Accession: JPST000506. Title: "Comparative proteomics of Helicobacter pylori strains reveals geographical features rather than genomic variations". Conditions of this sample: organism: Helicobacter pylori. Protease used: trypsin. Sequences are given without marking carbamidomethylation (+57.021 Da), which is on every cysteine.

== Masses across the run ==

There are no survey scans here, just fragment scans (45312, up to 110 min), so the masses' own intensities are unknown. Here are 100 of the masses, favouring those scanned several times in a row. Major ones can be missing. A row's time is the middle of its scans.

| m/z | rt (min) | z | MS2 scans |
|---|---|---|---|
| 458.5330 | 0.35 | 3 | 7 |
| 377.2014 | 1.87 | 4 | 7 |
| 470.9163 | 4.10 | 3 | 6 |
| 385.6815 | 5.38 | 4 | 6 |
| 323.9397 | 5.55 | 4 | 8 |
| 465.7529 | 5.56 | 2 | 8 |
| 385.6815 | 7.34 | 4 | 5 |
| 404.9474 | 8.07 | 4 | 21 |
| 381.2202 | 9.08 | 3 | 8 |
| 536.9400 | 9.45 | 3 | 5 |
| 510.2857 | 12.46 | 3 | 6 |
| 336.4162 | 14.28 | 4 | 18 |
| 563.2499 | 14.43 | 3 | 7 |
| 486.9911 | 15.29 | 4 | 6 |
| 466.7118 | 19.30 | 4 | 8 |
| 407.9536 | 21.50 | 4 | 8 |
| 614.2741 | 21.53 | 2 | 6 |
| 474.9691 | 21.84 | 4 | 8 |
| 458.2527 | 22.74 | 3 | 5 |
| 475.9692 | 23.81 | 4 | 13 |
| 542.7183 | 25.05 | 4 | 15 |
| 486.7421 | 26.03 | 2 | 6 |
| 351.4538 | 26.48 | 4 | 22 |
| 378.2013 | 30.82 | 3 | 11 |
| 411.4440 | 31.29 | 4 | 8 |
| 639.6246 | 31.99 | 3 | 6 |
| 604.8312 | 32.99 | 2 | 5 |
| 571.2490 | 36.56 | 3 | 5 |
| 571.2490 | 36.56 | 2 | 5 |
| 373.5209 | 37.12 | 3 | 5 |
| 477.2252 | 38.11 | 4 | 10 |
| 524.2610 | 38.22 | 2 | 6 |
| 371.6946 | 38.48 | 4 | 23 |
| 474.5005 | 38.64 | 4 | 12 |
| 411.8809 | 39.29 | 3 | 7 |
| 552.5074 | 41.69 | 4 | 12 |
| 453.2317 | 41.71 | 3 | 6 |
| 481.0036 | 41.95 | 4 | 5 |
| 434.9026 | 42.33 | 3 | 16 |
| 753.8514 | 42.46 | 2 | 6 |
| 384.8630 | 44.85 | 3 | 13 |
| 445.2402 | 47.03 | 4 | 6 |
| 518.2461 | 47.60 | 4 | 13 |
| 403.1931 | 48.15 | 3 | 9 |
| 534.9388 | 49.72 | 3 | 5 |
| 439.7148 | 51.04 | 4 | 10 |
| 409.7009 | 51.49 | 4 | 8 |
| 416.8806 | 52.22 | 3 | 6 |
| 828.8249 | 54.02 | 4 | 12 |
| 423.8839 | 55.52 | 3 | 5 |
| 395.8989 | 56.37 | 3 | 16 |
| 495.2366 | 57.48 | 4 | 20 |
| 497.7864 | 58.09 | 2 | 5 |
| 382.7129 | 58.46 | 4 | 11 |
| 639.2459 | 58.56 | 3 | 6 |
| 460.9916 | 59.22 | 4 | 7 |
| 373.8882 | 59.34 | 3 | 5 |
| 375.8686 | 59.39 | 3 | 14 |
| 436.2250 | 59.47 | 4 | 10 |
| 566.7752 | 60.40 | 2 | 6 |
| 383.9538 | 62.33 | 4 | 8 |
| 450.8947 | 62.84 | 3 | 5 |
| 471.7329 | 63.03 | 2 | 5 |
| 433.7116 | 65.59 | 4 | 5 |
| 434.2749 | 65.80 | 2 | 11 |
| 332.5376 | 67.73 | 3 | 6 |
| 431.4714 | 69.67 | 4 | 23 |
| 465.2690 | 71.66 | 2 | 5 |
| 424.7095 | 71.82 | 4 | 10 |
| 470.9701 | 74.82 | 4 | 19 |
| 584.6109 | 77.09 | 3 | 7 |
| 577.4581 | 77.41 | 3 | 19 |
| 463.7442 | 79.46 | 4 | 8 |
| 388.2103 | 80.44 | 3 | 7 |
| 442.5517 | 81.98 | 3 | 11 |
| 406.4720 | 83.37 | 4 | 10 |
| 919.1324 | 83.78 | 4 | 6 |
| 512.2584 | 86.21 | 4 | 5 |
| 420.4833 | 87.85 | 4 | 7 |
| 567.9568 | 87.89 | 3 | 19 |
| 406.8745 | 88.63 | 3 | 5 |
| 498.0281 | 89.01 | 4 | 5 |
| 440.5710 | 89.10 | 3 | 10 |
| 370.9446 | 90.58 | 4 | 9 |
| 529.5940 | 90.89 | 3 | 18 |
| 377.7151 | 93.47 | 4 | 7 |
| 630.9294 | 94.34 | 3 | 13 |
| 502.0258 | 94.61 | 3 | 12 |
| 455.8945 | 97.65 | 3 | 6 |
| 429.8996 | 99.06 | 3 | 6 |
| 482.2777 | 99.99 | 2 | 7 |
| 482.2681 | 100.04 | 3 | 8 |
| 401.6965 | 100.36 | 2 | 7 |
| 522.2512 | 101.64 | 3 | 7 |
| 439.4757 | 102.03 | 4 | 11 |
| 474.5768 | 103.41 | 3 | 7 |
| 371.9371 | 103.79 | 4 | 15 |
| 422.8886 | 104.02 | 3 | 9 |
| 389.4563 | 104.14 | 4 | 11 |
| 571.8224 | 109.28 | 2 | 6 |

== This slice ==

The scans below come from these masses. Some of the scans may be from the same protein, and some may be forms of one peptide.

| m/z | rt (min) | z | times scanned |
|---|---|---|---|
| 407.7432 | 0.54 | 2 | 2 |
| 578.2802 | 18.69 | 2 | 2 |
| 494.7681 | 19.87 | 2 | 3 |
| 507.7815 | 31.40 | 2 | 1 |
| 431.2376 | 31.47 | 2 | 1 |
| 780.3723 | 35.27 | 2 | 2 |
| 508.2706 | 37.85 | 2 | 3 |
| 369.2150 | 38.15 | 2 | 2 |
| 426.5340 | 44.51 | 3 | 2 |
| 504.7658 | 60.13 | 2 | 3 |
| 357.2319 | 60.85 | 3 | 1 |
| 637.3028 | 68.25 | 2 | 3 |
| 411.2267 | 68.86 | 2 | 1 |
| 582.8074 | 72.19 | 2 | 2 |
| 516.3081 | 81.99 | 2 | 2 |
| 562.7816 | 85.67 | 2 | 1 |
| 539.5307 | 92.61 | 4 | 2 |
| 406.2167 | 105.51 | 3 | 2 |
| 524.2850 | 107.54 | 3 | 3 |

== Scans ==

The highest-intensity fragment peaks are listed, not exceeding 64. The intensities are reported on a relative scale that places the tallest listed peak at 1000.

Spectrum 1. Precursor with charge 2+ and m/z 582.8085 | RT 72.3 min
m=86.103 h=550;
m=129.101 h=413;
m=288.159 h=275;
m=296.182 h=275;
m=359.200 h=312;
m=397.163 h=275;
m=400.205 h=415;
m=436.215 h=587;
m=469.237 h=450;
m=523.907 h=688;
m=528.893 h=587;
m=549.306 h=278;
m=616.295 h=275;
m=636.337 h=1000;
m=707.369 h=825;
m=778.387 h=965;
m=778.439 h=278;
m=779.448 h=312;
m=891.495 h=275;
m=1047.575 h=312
Best hit: VSSIAASISSSR (confidence 90%)
From: Penicillin-binding protein activator LpoB (lpoB, A0AB37UYN0)
Explained peaks: 288.159 (int. SSI), 436.215 (y4), 549.306 (y5), 636.337 (y6), 707.369 (y7), 891.495 (y9)

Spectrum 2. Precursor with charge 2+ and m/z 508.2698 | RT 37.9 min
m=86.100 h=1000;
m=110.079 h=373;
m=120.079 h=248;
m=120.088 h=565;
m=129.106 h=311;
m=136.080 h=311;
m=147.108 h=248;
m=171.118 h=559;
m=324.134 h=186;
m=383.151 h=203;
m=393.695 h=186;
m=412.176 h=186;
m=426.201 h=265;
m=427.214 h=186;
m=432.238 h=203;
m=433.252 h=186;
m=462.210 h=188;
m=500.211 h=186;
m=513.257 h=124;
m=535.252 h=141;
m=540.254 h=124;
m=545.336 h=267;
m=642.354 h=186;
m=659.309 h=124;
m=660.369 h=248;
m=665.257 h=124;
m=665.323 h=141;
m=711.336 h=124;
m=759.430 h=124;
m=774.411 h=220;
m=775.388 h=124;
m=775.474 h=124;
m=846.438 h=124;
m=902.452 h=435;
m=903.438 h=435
Best hit: IGANN[Deamidated]IGVEK (confidence 90%) or IGAN[Deamidated]NIGVEK (confidence 5%)
Same sequence; the site is what is uncertain.
From: Large ribosomal subunit protein bL19 (rplS, P56044)
Explained peaks under the best match: 86.100 (immonium L/I), 171.118 (b2), 432.238 (y4), 545.336 (y5), 642.354 (y6-H2O), 660.369 (y6), 774.411 (y7), 902.452 (y9)

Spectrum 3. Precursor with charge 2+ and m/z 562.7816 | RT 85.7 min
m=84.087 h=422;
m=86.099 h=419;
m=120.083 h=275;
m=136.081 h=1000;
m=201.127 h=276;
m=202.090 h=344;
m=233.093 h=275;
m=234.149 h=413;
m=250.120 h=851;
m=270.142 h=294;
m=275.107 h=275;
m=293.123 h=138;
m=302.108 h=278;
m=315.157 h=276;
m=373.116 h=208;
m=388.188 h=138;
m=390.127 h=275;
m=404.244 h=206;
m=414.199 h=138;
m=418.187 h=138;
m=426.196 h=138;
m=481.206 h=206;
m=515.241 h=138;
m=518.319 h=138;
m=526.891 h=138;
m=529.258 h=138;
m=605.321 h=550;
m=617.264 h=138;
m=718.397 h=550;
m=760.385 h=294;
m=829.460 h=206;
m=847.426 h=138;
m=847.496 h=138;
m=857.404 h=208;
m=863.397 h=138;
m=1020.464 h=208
Best hit: NYELSNLGSK (confidence 90%)
From: a variant or close relative of Pseudouridine synthase (EGM89_01375, A0AB74KN35)
Explained peaks: 86.099 (immonium L/I), 234.149 (y2), 250.120 (a2), 390.127 (b3-NH3), 404.244 (y4), 605.321 (y6), 718.397 (y7)

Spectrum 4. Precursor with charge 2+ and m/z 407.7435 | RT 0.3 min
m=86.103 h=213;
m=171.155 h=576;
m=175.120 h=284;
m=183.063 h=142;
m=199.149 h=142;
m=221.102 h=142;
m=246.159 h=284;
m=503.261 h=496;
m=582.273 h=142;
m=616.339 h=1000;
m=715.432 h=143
Best hit: VVLQEAR (confidence 99%)
From: Biotin synthase (bioB, O25956)
Explained peaks: 175.120 (y1), 246.159 (y2), 503.261 (y4), 616.339 (y5)

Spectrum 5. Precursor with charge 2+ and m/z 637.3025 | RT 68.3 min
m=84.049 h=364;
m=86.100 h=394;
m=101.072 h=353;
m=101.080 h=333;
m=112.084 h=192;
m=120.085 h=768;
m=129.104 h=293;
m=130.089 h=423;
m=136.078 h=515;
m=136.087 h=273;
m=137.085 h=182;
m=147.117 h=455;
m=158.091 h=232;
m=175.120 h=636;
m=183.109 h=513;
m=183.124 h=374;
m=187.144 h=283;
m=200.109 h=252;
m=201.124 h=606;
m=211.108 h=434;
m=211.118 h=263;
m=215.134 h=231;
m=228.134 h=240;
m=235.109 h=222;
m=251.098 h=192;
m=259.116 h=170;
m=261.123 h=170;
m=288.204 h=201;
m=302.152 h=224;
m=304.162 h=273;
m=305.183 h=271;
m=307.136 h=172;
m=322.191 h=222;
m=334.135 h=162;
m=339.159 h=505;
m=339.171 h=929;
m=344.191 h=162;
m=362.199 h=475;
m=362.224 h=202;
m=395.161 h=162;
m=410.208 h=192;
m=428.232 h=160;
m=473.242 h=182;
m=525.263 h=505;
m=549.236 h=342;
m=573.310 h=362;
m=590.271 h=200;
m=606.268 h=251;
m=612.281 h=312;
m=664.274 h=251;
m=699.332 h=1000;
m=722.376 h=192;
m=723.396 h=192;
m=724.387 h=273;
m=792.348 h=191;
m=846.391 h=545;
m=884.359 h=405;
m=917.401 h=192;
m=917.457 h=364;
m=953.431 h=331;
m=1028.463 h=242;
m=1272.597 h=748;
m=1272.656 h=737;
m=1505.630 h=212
Best hit: EVQAFSSYGSAK (confidence 90%)
From: a variant or close relative of Pyruvate flavodoxin oxidoreductase subunit gamma (porG, A0A1Q4N5G2)
Explained peaks: 136.078 (immonium Y), 201.124 (a2), 211.108 (b2-H2O), 305.183 (y3), 339.171 (b3-H2O), 344.191 (y4-H2O), 362.199 (y4), 410.208 (b4-H2O), 525.263 (y5), 699.332 (y7), 846.391 (y8), 1028.463 (y10-NH3)

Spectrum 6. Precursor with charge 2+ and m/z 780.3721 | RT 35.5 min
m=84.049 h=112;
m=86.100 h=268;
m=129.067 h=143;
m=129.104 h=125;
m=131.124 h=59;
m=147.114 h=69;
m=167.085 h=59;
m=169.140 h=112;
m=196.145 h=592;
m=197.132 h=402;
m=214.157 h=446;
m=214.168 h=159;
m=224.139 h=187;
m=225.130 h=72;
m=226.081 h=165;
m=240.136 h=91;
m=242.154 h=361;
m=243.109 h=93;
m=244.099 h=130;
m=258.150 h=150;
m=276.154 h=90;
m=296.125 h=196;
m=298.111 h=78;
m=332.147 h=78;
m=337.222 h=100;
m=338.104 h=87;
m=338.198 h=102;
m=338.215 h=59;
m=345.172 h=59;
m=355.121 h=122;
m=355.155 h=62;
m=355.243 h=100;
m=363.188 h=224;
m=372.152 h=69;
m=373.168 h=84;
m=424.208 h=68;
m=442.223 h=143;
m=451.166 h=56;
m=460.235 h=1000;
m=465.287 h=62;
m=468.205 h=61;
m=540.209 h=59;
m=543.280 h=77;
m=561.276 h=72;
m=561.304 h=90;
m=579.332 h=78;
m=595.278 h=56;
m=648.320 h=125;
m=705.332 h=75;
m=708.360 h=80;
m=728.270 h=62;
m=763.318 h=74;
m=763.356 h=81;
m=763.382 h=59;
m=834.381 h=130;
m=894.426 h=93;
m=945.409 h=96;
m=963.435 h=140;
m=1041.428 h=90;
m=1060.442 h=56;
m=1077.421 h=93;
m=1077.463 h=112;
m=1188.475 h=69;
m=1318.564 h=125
Best hit: QILQNEADSTPSEK (confidence 99%)
From: Uncharacterized protein HP_0135 (HP_0135, P64655)
Explained peaks: 129.104 (y1-H2O), 147.114 (y1), 214.157 (a2), 224.139 (b2-H2O), 242.154 (b2), 243.109 (int. QN), 258.150 (y2-H2O), 276.154 (y2), 337.222 (b3-H2O), 345.172 (y3-H2O), 363.188 (y3), 372.152 (int. QNE), 373.168 (y7-H2O++), 442.223 (y4-H2O), 460.235 (y4), 465.287 (b4-H2O), 543.280 (y5-H2O), 579.332 (b5-H2O), 648.320 (y6), 708.360 (b6-H2O), 763.356 (y7), 834.381 (y8), 894.426 (b8-H2O), 945.409 (y9-H2O), 963.435 (y9), 1060.442 (y10-NH3), 1077.463 (y10)

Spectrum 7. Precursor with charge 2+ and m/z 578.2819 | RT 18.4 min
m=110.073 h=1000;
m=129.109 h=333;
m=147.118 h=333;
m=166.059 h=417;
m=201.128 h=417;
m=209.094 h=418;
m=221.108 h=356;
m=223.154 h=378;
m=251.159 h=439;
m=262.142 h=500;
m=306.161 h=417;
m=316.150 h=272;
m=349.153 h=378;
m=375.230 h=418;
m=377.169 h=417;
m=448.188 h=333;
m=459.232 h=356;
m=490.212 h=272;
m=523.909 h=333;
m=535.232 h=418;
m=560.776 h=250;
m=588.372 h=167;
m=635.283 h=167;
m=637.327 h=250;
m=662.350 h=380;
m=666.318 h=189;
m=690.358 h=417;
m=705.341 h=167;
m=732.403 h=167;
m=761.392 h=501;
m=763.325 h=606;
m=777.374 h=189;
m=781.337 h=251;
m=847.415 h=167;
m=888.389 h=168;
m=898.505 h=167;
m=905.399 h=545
Best hit: EQHASLDLDK (confidence 98%)
From: Large ribosomal subunit protein bL9 (rplI, A0ABD7CBI0)
Explained peaks: 110.073 (immonium H), 262.142 (y2), 316.150 (int. SLD), 375.230 (y3), 448.188 (b4-H2O), 535.232 (b5-H2O), 666.318 (b6), 690.358 (y6), 761.392 (y7), 763.325 (b7-H2O), 781.337 (b7)

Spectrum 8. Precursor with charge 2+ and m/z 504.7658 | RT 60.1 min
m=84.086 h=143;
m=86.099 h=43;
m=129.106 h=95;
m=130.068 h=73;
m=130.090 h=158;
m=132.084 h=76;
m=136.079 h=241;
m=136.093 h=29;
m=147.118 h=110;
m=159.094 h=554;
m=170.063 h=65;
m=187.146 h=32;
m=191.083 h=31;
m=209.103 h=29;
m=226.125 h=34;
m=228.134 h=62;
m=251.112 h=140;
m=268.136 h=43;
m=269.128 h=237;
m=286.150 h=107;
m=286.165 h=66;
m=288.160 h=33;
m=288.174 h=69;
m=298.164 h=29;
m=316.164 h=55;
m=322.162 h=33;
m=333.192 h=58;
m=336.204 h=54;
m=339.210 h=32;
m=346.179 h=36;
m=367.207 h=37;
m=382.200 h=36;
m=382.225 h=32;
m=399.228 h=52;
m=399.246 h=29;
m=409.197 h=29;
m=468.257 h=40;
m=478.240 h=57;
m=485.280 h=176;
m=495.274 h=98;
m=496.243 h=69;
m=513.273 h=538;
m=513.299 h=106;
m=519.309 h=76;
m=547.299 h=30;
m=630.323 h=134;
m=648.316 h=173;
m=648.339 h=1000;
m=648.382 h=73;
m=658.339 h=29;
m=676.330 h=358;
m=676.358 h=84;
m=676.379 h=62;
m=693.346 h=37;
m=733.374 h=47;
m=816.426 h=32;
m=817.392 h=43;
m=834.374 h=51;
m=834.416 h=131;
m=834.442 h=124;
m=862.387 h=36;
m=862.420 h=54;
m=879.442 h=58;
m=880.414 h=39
Best hit: ERLNYWK (confidence 80%)
From: Small ribosomal subunit protein bS16 (rpsP, P56023), if the peptide is right
Explained peaks: 86.099 (immonium L/I), 159.094 (immonium W), 268.136 (b2-H2O), 269.128 (b2-NH3), 286.150 (b2), 316.164 (y2-NH3), 333.192 (y2), 382.200 (b3-NH3), 399.228 (b3), 478.240 (y3-H2O), 485.280 (a4), 495.274 (b4-H2O), 496.243 (b4-NH3), 513.273 (b4), 547.299 (int. RLNY), 648.339 (a5), 658.339 (b5-H2O), 676.330 (b5), 834.416 (a6), 862.420 (b6)

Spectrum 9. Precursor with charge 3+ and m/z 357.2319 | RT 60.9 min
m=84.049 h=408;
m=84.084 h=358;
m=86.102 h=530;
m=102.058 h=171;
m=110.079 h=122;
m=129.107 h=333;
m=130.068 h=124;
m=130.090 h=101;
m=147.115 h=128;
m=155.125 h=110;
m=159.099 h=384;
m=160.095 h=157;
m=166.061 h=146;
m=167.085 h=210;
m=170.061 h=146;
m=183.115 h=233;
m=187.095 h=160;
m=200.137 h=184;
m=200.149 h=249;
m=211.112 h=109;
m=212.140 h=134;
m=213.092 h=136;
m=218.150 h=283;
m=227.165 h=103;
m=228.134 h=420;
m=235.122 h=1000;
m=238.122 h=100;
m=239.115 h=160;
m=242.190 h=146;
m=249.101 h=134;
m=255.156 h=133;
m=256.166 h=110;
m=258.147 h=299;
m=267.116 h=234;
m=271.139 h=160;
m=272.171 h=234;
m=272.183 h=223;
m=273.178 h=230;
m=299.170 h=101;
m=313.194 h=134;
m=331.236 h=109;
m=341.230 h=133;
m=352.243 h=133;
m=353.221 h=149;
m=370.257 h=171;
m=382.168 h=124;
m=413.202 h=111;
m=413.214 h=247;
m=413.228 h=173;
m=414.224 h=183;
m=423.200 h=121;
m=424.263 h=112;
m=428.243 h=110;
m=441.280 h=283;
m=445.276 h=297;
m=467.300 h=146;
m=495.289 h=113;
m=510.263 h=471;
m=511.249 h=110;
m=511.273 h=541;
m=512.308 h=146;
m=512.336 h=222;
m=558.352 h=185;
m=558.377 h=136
Best hit: VKIRQNLAK (confidence 90%)
From: DEAD/DEAH box helicase (EGW01_04150, A0A3N5D7K5)
Explained peaks: 147.115 (y1), 200.137 (y2-H2O), 218.150 (y2), 331.236 (y3), 428.243 (y4-NH3), 445.276 (y4)

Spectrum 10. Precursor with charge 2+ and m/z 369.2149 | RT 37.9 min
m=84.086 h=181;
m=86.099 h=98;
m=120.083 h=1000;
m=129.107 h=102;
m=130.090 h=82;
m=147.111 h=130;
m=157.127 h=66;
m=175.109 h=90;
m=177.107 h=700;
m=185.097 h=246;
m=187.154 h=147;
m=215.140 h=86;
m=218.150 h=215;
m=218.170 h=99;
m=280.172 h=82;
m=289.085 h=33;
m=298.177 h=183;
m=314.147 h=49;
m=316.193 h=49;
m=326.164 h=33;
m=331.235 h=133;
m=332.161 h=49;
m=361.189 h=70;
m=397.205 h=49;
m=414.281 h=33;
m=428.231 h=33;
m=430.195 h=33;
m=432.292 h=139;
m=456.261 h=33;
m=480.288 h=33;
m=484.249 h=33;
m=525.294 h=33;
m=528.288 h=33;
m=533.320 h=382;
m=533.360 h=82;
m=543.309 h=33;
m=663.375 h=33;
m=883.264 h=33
Best hit: GFTTLAK (confidence 60%) or GFTTIAK (confidence 30%)
The I/L forms fit the peaks equally well.
From: GMP synthase [glutamine-hydrolyzing] (guaA, A0ABD7CDR7)
Explained peaks under the best match: 86.099 (immonium L/I), 120.083 (immonium F), 147.111 (y1), 215.140 (int. TL), 218.150 (y2), 331.235 (y3), 533.320 (y5), 663.375 (y6-NH3)

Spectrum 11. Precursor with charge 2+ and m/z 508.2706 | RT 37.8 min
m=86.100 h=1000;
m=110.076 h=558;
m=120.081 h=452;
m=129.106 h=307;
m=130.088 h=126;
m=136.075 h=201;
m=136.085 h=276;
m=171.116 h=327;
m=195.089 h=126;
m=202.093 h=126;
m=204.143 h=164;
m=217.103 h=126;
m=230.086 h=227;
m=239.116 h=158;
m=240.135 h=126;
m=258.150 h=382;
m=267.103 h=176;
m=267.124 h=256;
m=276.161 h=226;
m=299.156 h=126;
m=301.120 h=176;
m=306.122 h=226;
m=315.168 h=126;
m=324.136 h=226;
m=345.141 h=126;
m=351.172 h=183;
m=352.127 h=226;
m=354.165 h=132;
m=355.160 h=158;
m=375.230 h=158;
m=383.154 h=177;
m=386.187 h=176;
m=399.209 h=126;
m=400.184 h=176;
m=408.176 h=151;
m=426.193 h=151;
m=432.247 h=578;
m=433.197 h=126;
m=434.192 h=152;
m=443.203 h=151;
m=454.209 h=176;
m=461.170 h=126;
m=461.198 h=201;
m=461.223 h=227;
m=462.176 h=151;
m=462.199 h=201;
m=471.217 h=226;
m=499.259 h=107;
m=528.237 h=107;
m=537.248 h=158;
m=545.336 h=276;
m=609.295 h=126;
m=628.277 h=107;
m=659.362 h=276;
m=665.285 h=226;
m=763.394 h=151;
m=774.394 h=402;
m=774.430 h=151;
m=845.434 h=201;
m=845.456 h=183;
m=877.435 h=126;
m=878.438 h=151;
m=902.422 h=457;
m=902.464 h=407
The same precursor as scan 2 and at about the same time. The peaks in common include scan 2's b2, y4, y5, y7 and y9.
Best hit: IGANN[Deamidated]IGVEK (confidence 55%) or IGAN[Deamidated]NIGVEK (confidence 45%)
Same sequence; the site is what is uncertain.
From: Large ribosomal subunit protein bL19 (rplS, P56044)
Explained peaks under the best match: 130.088 (y1-NH3), 171.116 (b2), 258.150 (y2-H2O), 276.161 (y2), 375.230 (y3), 400.184 (int. NN[Deamidated]IG), 432.247 (y4), 471.217 (b5), 499.259 (parent-H2O++), 545.336 (y5), 774.394 (y7), 845.434 (y8), 902.464 (y9)

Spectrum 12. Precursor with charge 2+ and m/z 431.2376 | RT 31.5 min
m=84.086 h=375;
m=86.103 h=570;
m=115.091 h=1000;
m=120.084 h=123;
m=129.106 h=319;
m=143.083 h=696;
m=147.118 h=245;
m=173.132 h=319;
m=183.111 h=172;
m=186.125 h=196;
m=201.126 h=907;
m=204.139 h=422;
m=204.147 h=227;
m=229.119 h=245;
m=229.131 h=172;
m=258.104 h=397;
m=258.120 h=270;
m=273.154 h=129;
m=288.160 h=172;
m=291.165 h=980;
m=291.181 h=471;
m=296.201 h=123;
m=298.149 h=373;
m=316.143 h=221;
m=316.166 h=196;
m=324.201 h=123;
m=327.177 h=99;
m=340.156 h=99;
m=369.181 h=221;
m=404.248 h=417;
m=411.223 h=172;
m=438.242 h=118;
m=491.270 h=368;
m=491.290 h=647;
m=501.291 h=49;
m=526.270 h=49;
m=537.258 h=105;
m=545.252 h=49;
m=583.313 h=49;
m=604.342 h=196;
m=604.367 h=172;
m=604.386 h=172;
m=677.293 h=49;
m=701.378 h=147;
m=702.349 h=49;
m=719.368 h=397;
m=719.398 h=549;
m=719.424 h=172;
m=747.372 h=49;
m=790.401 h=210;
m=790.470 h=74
Best hit: AADLSLSGK (confidence 99%)
From: Penicillin-binding protein activator LpoB (lpoB, A0AB37UYN0)
Explained peaks: 143.083 (b2), 186.125 (y2-H2O), 258.104 (b3), 273.154 (y3-H2O), 291.165 (y3), 404.248 (y4), 491.290 (y5), 604.367 (y6), 701.378 (y7-H2O), 719.398 (y7)

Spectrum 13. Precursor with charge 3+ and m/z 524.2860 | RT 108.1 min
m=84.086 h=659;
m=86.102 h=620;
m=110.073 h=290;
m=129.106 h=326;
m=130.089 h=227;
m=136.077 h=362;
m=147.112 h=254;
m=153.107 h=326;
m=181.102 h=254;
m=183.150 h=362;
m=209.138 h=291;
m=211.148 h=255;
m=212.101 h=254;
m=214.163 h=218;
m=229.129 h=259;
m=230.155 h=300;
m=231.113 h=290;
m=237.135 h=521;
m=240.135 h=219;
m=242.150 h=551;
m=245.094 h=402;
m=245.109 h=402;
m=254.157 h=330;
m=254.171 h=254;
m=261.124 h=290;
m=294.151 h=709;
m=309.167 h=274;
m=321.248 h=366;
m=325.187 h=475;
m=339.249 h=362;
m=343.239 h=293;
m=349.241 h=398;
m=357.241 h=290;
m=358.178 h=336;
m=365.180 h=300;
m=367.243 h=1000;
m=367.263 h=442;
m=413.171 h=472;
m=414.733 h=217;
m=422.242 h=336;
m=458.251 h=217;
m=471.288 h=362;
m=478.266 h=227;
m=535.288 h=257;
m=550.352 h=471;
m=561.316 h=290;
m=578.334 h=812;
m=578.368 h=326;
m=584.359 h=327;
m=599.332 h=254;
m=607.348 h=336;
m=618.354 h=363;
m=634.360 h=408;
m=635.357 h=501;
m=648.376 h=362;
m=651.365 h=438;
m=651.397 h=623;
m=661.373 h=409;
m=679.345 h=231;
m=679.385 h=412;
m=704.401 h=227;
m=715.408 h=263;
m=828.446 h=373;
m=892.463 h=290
Best hit: RPIPNTPM[Oxidation]LGALM[Oxidation]K (confidence 99%)
From: Pyruvate flavodoxin oxidoreductase subunit gamma (porG, A0A1Q4N5G2)
Explained peaks: 147.112 (y1), 237.135 (b2-NH3), 242.150 (int. LGA), 254.157 (b2), 294.151 (y2), 325.187 (int. IPN), 339.249 (a3), 349.241 (b3-H2O), 358.178 (int. PM[Oxidation]L), 367.243 (b3), 471.288 (y5-CH4SO), 478.266 (y4), 535.288 (y5), 561.316 (b5-NH3), 578.334 (b5), 648.376 (y6), 661.373 (b6-H2O), 679.385 (b6), 892.463 (y8)

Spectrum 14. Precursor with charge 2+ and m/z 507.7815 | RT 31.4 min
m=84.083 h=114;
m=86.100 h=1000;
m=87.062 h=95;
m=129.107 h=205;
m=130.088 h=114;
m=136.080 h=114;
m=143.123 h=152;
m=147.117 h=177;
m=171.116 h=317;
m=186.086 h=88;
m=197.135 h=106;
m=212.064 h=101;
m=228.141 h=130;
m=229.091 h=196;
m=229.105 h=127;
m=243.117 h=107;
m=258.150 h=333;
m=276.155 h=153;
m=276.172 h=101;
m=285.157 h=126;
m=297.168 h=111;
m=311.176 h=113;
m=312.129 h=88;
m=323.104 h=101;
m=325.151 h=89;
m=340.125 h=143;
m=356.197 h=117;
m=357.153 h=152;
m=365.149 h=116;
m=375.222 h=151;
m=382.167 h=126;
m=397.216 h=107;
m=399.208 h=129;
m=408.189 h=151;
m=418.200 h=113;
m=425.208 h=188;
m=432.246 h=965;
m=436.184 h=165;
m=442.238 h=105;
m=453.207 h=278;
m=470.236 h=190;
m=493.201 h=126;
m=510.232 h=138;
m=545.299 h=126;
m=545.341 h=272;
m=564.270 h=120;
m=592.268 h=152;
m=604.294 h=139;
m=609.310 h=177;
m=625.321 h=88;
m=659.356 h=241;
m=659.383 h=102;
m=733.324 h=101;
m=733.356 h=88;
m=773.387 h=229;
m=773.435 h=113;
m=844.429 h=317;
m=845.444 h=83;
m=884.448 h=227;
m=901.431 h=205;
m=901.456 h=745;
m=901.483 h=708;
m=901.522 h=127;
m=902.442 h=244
Compared with scan 2, this peptide measures about 0.98 Da lighter. The peaks in common include that scan's y4. Moved by the same mass: that scan's y6 to 659.383, y9 to 901.483.
Best hit: IGANNIGVEK (confidence 99%)
From: Large ribosomal subunit protein bL19 (rplS, P56044)
Explained peaks: 130.088 (y1-NH3), 258.150 (y2-H2O), 276.155 (y2), 285.157 (int. NIG), 356.197 (b4), 357.153 (int. GANN), 375.222 (y3), 432.246 (y4), 442.238 (y9-H2O++), 453.207 (b5-NH3), 470.236 (b5), 659.383 (y6), 884.448 (y9-NH3), 901.483 (y9)

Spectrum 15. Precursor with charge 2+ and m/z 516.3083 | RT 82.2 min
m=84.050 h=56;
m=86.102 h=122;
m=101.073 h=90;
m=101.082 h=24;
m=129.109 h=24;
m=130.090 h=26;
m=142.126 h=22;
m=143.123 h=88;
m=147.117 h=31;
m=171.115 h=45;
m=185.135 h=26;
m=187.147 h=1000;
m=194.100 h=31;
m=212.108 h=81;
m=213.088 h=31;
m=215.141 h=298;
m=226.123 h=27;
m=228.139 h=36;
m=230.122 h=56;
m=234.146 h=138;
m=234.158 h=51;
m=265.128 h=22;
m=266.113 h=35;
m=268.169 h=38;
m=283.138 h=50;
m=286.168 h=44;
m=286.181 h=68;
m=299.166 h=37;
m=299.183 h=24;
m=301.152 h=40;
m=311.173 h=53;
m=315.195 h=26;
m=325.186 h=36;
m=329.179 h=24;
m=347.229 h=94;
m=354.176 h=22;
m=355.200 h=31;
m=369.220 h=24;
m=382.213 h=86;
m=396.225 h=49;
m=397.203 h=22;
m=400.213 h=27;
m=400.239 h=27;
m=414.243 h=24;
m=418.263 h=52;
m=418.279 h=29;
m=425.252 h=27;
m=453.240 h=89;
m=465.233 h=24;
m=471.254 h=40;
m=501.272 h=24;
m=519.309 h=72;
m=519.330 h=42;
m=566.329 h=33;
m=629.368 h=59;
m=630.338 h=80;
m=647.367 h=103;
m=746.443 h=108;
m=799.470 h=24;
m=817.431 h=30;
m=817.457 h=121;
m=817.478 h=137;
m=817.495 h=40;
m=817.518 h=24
Best hit: TLAVQTALSK (confidence 99%)
From: a variant or close relative of DNA-binding protein HU (hup, Q9ZL08)
Explained peaks: 187.147 (a2), 215.141 (b2), 234.146 (y2), 268.169 (b3-H2O), 283.138 (int. QTA-H2O), 286.181 (b3), 301.152 (int. QTA), 347.229 (y3), 400.239 (y8-H2O++), 418.263 (y4), 519.309 (y5), 629.368 (y6-H2O), 630.338 (y6-NH3), 647.367 (y6), 746.443 (y7), 799.470 (y8-H2O), 817.478 (y8)

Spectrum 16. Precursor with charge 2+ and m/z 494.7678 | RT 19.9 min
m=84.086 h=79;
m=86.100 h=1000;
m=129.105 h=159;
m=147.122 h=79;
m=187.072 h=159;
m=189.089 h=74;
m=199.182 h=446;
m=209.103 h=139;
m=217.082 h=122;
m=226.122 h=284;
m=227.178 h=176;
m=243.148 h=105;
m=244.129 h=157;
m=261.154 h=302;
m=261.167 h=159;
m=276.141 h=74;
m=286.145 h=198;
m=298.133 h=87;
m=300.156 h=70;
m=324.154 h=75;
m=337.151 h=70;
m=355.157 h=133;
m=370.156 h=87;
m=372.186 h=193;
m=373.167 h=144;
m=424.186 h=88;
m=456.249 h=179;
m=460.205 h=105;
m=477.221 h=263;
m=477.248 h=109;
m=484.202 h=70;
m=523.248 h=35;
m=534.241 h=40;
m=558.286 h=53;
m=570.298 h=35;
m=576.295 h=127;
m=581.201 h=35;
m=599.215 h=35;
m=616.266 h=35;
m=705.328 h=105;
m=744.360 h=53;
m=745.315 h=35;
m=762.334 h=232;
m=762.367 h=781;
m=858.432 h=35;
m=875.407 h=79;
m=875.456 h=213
Best hit: ILGEVSENK (confidence 99%)
From: GMP synthase [glutamine-hydrolyzing] (guaA, A0ABD7CDR7)
Explained peaks: 187.072 (int. GE), 199.182 (a2), 217.082 (int. SE), 227.178 (b2), 244.129 (y2-NH3), 261.154 (y2), 300.156 (int. LGE), 372.186 (y3-H2O), 373.167 (y3-NH3), 460.205 (y4-NH3), 477.221 (y4), 558.286 (y5-H2O), 576.295 (y5), 705.328 (y6), 744.360 (y7-H2O), 762.367 (y7), 858.432 (y8-NH3), 875.456 (y8)

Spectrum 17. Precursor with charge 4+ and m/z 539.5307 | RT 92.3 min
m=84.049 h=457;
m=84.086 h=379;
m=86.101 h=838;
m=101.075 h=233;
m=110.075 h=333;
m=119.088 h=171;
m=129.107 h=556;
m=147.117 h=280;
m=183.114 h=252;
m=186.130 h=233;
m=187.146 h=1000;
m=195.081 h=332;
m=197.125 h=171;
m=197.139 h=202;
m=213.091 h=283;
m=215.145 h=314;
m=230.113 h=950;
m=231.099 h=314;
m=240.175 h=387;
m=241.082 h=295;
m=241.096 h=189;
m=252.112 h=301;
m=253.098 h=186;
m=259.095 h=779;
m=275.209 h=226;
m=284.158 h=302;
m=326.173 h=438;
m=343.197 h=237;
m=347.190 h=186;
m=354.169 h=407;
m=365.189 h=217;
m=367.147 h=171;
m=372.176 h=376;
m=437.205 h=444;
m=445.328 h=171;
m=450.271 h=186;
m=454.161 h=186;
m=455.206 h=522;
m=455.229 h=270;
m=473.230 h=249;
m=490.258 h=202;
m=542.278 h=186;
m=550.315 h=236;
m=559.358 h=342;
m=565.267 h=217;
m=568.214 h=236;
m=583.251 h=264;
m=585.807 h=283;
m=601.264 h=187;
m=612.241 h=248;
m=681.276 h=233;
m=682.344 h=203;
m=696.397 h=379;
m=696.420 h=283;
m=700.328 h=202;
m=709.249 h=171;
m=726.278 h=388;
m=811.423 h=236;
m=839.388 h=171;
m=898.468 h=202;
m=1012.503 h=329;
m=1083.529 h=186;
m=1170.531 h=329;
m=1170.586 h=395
Best hit: EEITERLKEQHASLDLDK selected as M+1 (confidence 70%)
From: Large ribosomal subunit protein bL9 (rplI, A0ABD7CBI0), if the peptide is right
Explained peaks: 110.075 (immonium H), 231.099 (a2), 241.082 (b2-H2O), 259.095 (b2), 354.169 (b3-H2O), 372.176 (b3), 473.230 (b4), 490.258 (y4), 898.468 (y8)

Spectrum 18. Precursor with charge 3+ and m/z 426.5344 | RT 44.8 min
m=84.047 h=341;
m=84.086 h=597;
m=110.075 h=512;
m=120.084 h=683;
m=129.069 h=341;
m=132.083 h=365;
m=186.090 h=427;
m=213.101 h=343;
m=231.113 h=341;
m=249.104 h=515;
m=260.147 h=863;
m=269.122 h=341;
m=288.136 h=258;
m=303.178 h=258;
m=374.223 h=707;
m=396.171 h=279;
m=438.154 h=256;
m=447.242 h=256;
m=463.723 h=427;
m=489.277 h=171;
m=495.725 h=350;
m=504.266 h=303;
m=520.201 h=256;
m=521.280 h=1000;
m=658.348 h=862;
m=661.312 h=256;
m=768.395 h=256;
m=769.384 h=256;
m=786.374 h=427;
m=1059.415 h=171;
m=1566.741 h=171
Best hit: TWGM[Oxidation]QHFAQR (confidence 90%)
From: GMP synthase [glutamine-hydrolyzing] (guaA, A0ABD7CDR7)
Explained peaks: 288.136 (b2), 303.178 (y2), 495.725 (y8++), 504.266 (y4-NH3), 521.280 (y4), 658.348 (y5), 769.384 (y6-NH3)

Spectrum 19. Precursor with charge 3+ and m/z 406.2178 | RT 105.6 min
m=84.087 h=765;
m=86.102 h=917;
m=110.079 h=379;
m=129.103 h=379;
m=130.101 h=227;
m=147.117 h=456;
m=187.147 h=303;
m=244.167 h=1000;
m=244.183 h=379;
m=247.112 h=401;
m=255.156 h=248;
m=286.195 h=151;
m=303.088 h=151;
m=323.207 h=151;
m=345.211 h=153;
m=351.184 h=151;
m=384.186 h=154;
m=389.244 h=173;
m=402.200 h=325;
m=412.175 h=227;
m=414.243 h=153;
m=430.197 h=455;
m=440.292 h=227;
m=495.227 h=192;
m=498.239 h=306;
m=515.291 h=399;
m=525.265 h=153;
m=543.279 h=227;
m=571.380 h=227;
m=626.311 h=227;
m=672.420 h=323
Best hit: EGDEITLLTPK selected as M+1 (confidence 98%)
From: Pseudouridine synthase (EGM89_01375, A0AB74KN35)
Explained peaks: 129.103 (y1-H2O), 244.167 (y2), 286.195 (y5++), 345.211 (y3), 440.292 (y4-H2O), 515.291 (y9++), 571.380 (y5), 672.420 (y6)

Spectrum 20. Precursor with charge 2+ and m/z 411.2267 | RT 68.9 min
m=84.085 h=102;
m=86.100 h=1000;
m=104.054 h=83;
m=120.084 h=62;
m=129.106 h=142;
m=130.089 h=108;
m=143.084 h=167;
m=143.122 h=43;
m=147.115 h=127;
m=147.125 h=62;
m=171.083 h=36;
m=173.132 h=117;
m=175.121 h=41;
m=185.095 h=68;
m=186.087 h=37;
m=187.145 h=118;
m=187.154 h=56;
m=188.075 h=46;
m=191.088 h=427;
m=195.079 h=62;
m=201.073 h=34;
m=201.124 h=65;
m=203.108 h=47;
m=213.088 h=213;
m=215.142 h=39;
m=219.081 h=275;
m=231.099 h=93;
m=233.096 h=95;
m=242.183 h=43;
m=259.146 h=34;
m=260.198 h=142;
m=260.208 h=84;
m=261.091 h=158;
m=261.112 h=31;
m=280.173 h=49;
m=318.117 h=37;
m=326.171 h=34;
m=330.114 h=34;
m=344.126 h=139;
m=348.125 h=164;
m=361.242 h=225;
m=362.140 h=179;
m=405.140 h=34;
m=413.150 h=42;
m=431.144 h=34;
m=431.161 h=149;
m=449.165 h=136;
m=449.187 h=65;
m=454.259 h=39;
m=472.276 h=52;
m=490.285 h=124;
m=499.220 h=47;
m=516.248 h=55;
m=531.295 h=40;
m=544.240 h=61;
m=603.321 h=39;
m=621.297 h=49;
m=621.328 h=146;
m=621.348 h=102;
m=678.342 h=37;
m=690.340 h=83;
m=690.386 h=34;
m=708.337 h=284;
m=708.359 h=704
Best hit: ISMETLK (confidence 99%)
From: Pyruvate flavodoxin oxidoreductase subunit gamma (porG, A0A1Q4N5G2)
Explained peaks: 104.054 (immonium M), 147.115 (y1), 173.132 (a2), 201.124 (b2), 260.198 (y2), 330.114 (int. SME-H2O), 344.126 (int. MET-H2O), 348.125 (int. SME), 361.242 (y3), 362.140 (int. MET), 472.276 (y4-H2O), 490.285 (y4), 544.240 (b5-H2O), 603.321 (y5-H2O), 621.328 (y5), 690.340 (y6-H2O), 708.359 (y6)

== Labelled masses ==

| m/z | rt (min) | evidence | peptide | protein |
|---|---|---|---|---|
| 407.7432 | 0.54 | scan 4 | VVLQEAR | bioB |
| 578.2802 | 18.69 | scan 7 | EQHASLDLDK | rplI |
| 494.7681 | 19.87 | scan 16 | ILGEVSENK | guaA |
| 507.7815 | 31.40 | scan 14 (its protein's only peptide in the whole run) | IGANNIGVEK | rplS (rests on one peptide) |
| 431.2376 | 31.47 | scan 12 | AADLSLSGK | lpoB |
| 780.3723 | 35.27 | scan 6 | QILQNEADSTPSEK | HP_0135 |
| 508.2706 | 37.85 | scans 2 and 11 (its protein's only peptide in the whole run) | IGANN[Deamidated]IGVEK (site uncertain) | rplS (rests on one peptide) |
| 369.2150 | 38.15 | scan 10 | GFTTLAK (I or L uncertain) | guaA |
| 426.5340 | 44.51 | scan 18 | TWGM[Oxidation]QHFAQR | guaA |
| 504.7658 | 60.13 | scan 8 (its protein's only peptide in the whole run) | ERLNYWK (uncertain) | rpsP, if the peptide is right (rests on one peptide) |
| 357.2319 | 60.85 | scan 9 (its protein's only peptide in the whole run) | VKIRQNLAK | DEAD/DEAH box helicase (A0A3N5D7K5) (rests on one peptide) |
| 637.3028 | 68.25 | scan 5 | EVQAFSSYGSAK | a variant or close relative of porG |
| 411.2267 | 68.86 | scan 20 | ISMETLK | porG |
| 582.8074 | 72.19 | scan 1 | VSSIAASISSSR | lpoB |
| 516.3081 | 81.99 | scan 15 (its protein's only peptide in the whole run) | TLAVQTALSK | a variant or close relative of hup (rests on one peptide) |
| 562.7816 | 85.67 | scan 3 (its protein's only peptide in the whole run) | NYELSNLGSK | a variant or close relative of Pseudouridine synthase (A0AB74KN35) (rests on one peptide) |
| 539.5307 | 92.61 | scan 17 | EEITERLKEQHASLDLDK selected as M+1 (uncertain) | rplI, if the peptide is right |
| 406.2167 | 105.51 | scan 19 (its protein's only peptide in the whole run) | EGDEITLLTPK selected as M+1 | Pseudouridine synthase (A0AB74KN35) (rests on one peptide) |
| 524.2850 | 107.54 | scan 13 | RPIPNTPM[Oxidation]LGALM[Oxidation]K | porG |

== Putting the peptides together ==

- Scans 1 and 12: 2 peptides of Penicillin-binding protein activator LpoB (lpoB, A0AB37UYN0). These scans cover residues 153-173 of its 210 residues.
- Scans 3 and 19: 2 peptides of Pseudouridine synthase (EGM89_01375, A0AB74KN35) or of its close relatives.
- Scans 5, 13 and 20: 3 peptides of Pyruvate flavodoxin oxidoreductase subunit gamma (porG, A0A1Q4N5G2) or of its close relatives.
- Scans 10, 16 and 18: 3 peptides of GMP synthase [glutamine-hydrolyzing] (guaA, A0ABD7CDR7). These scans cover residues 137-143, 189-198 and 395-403 of its 508 residues.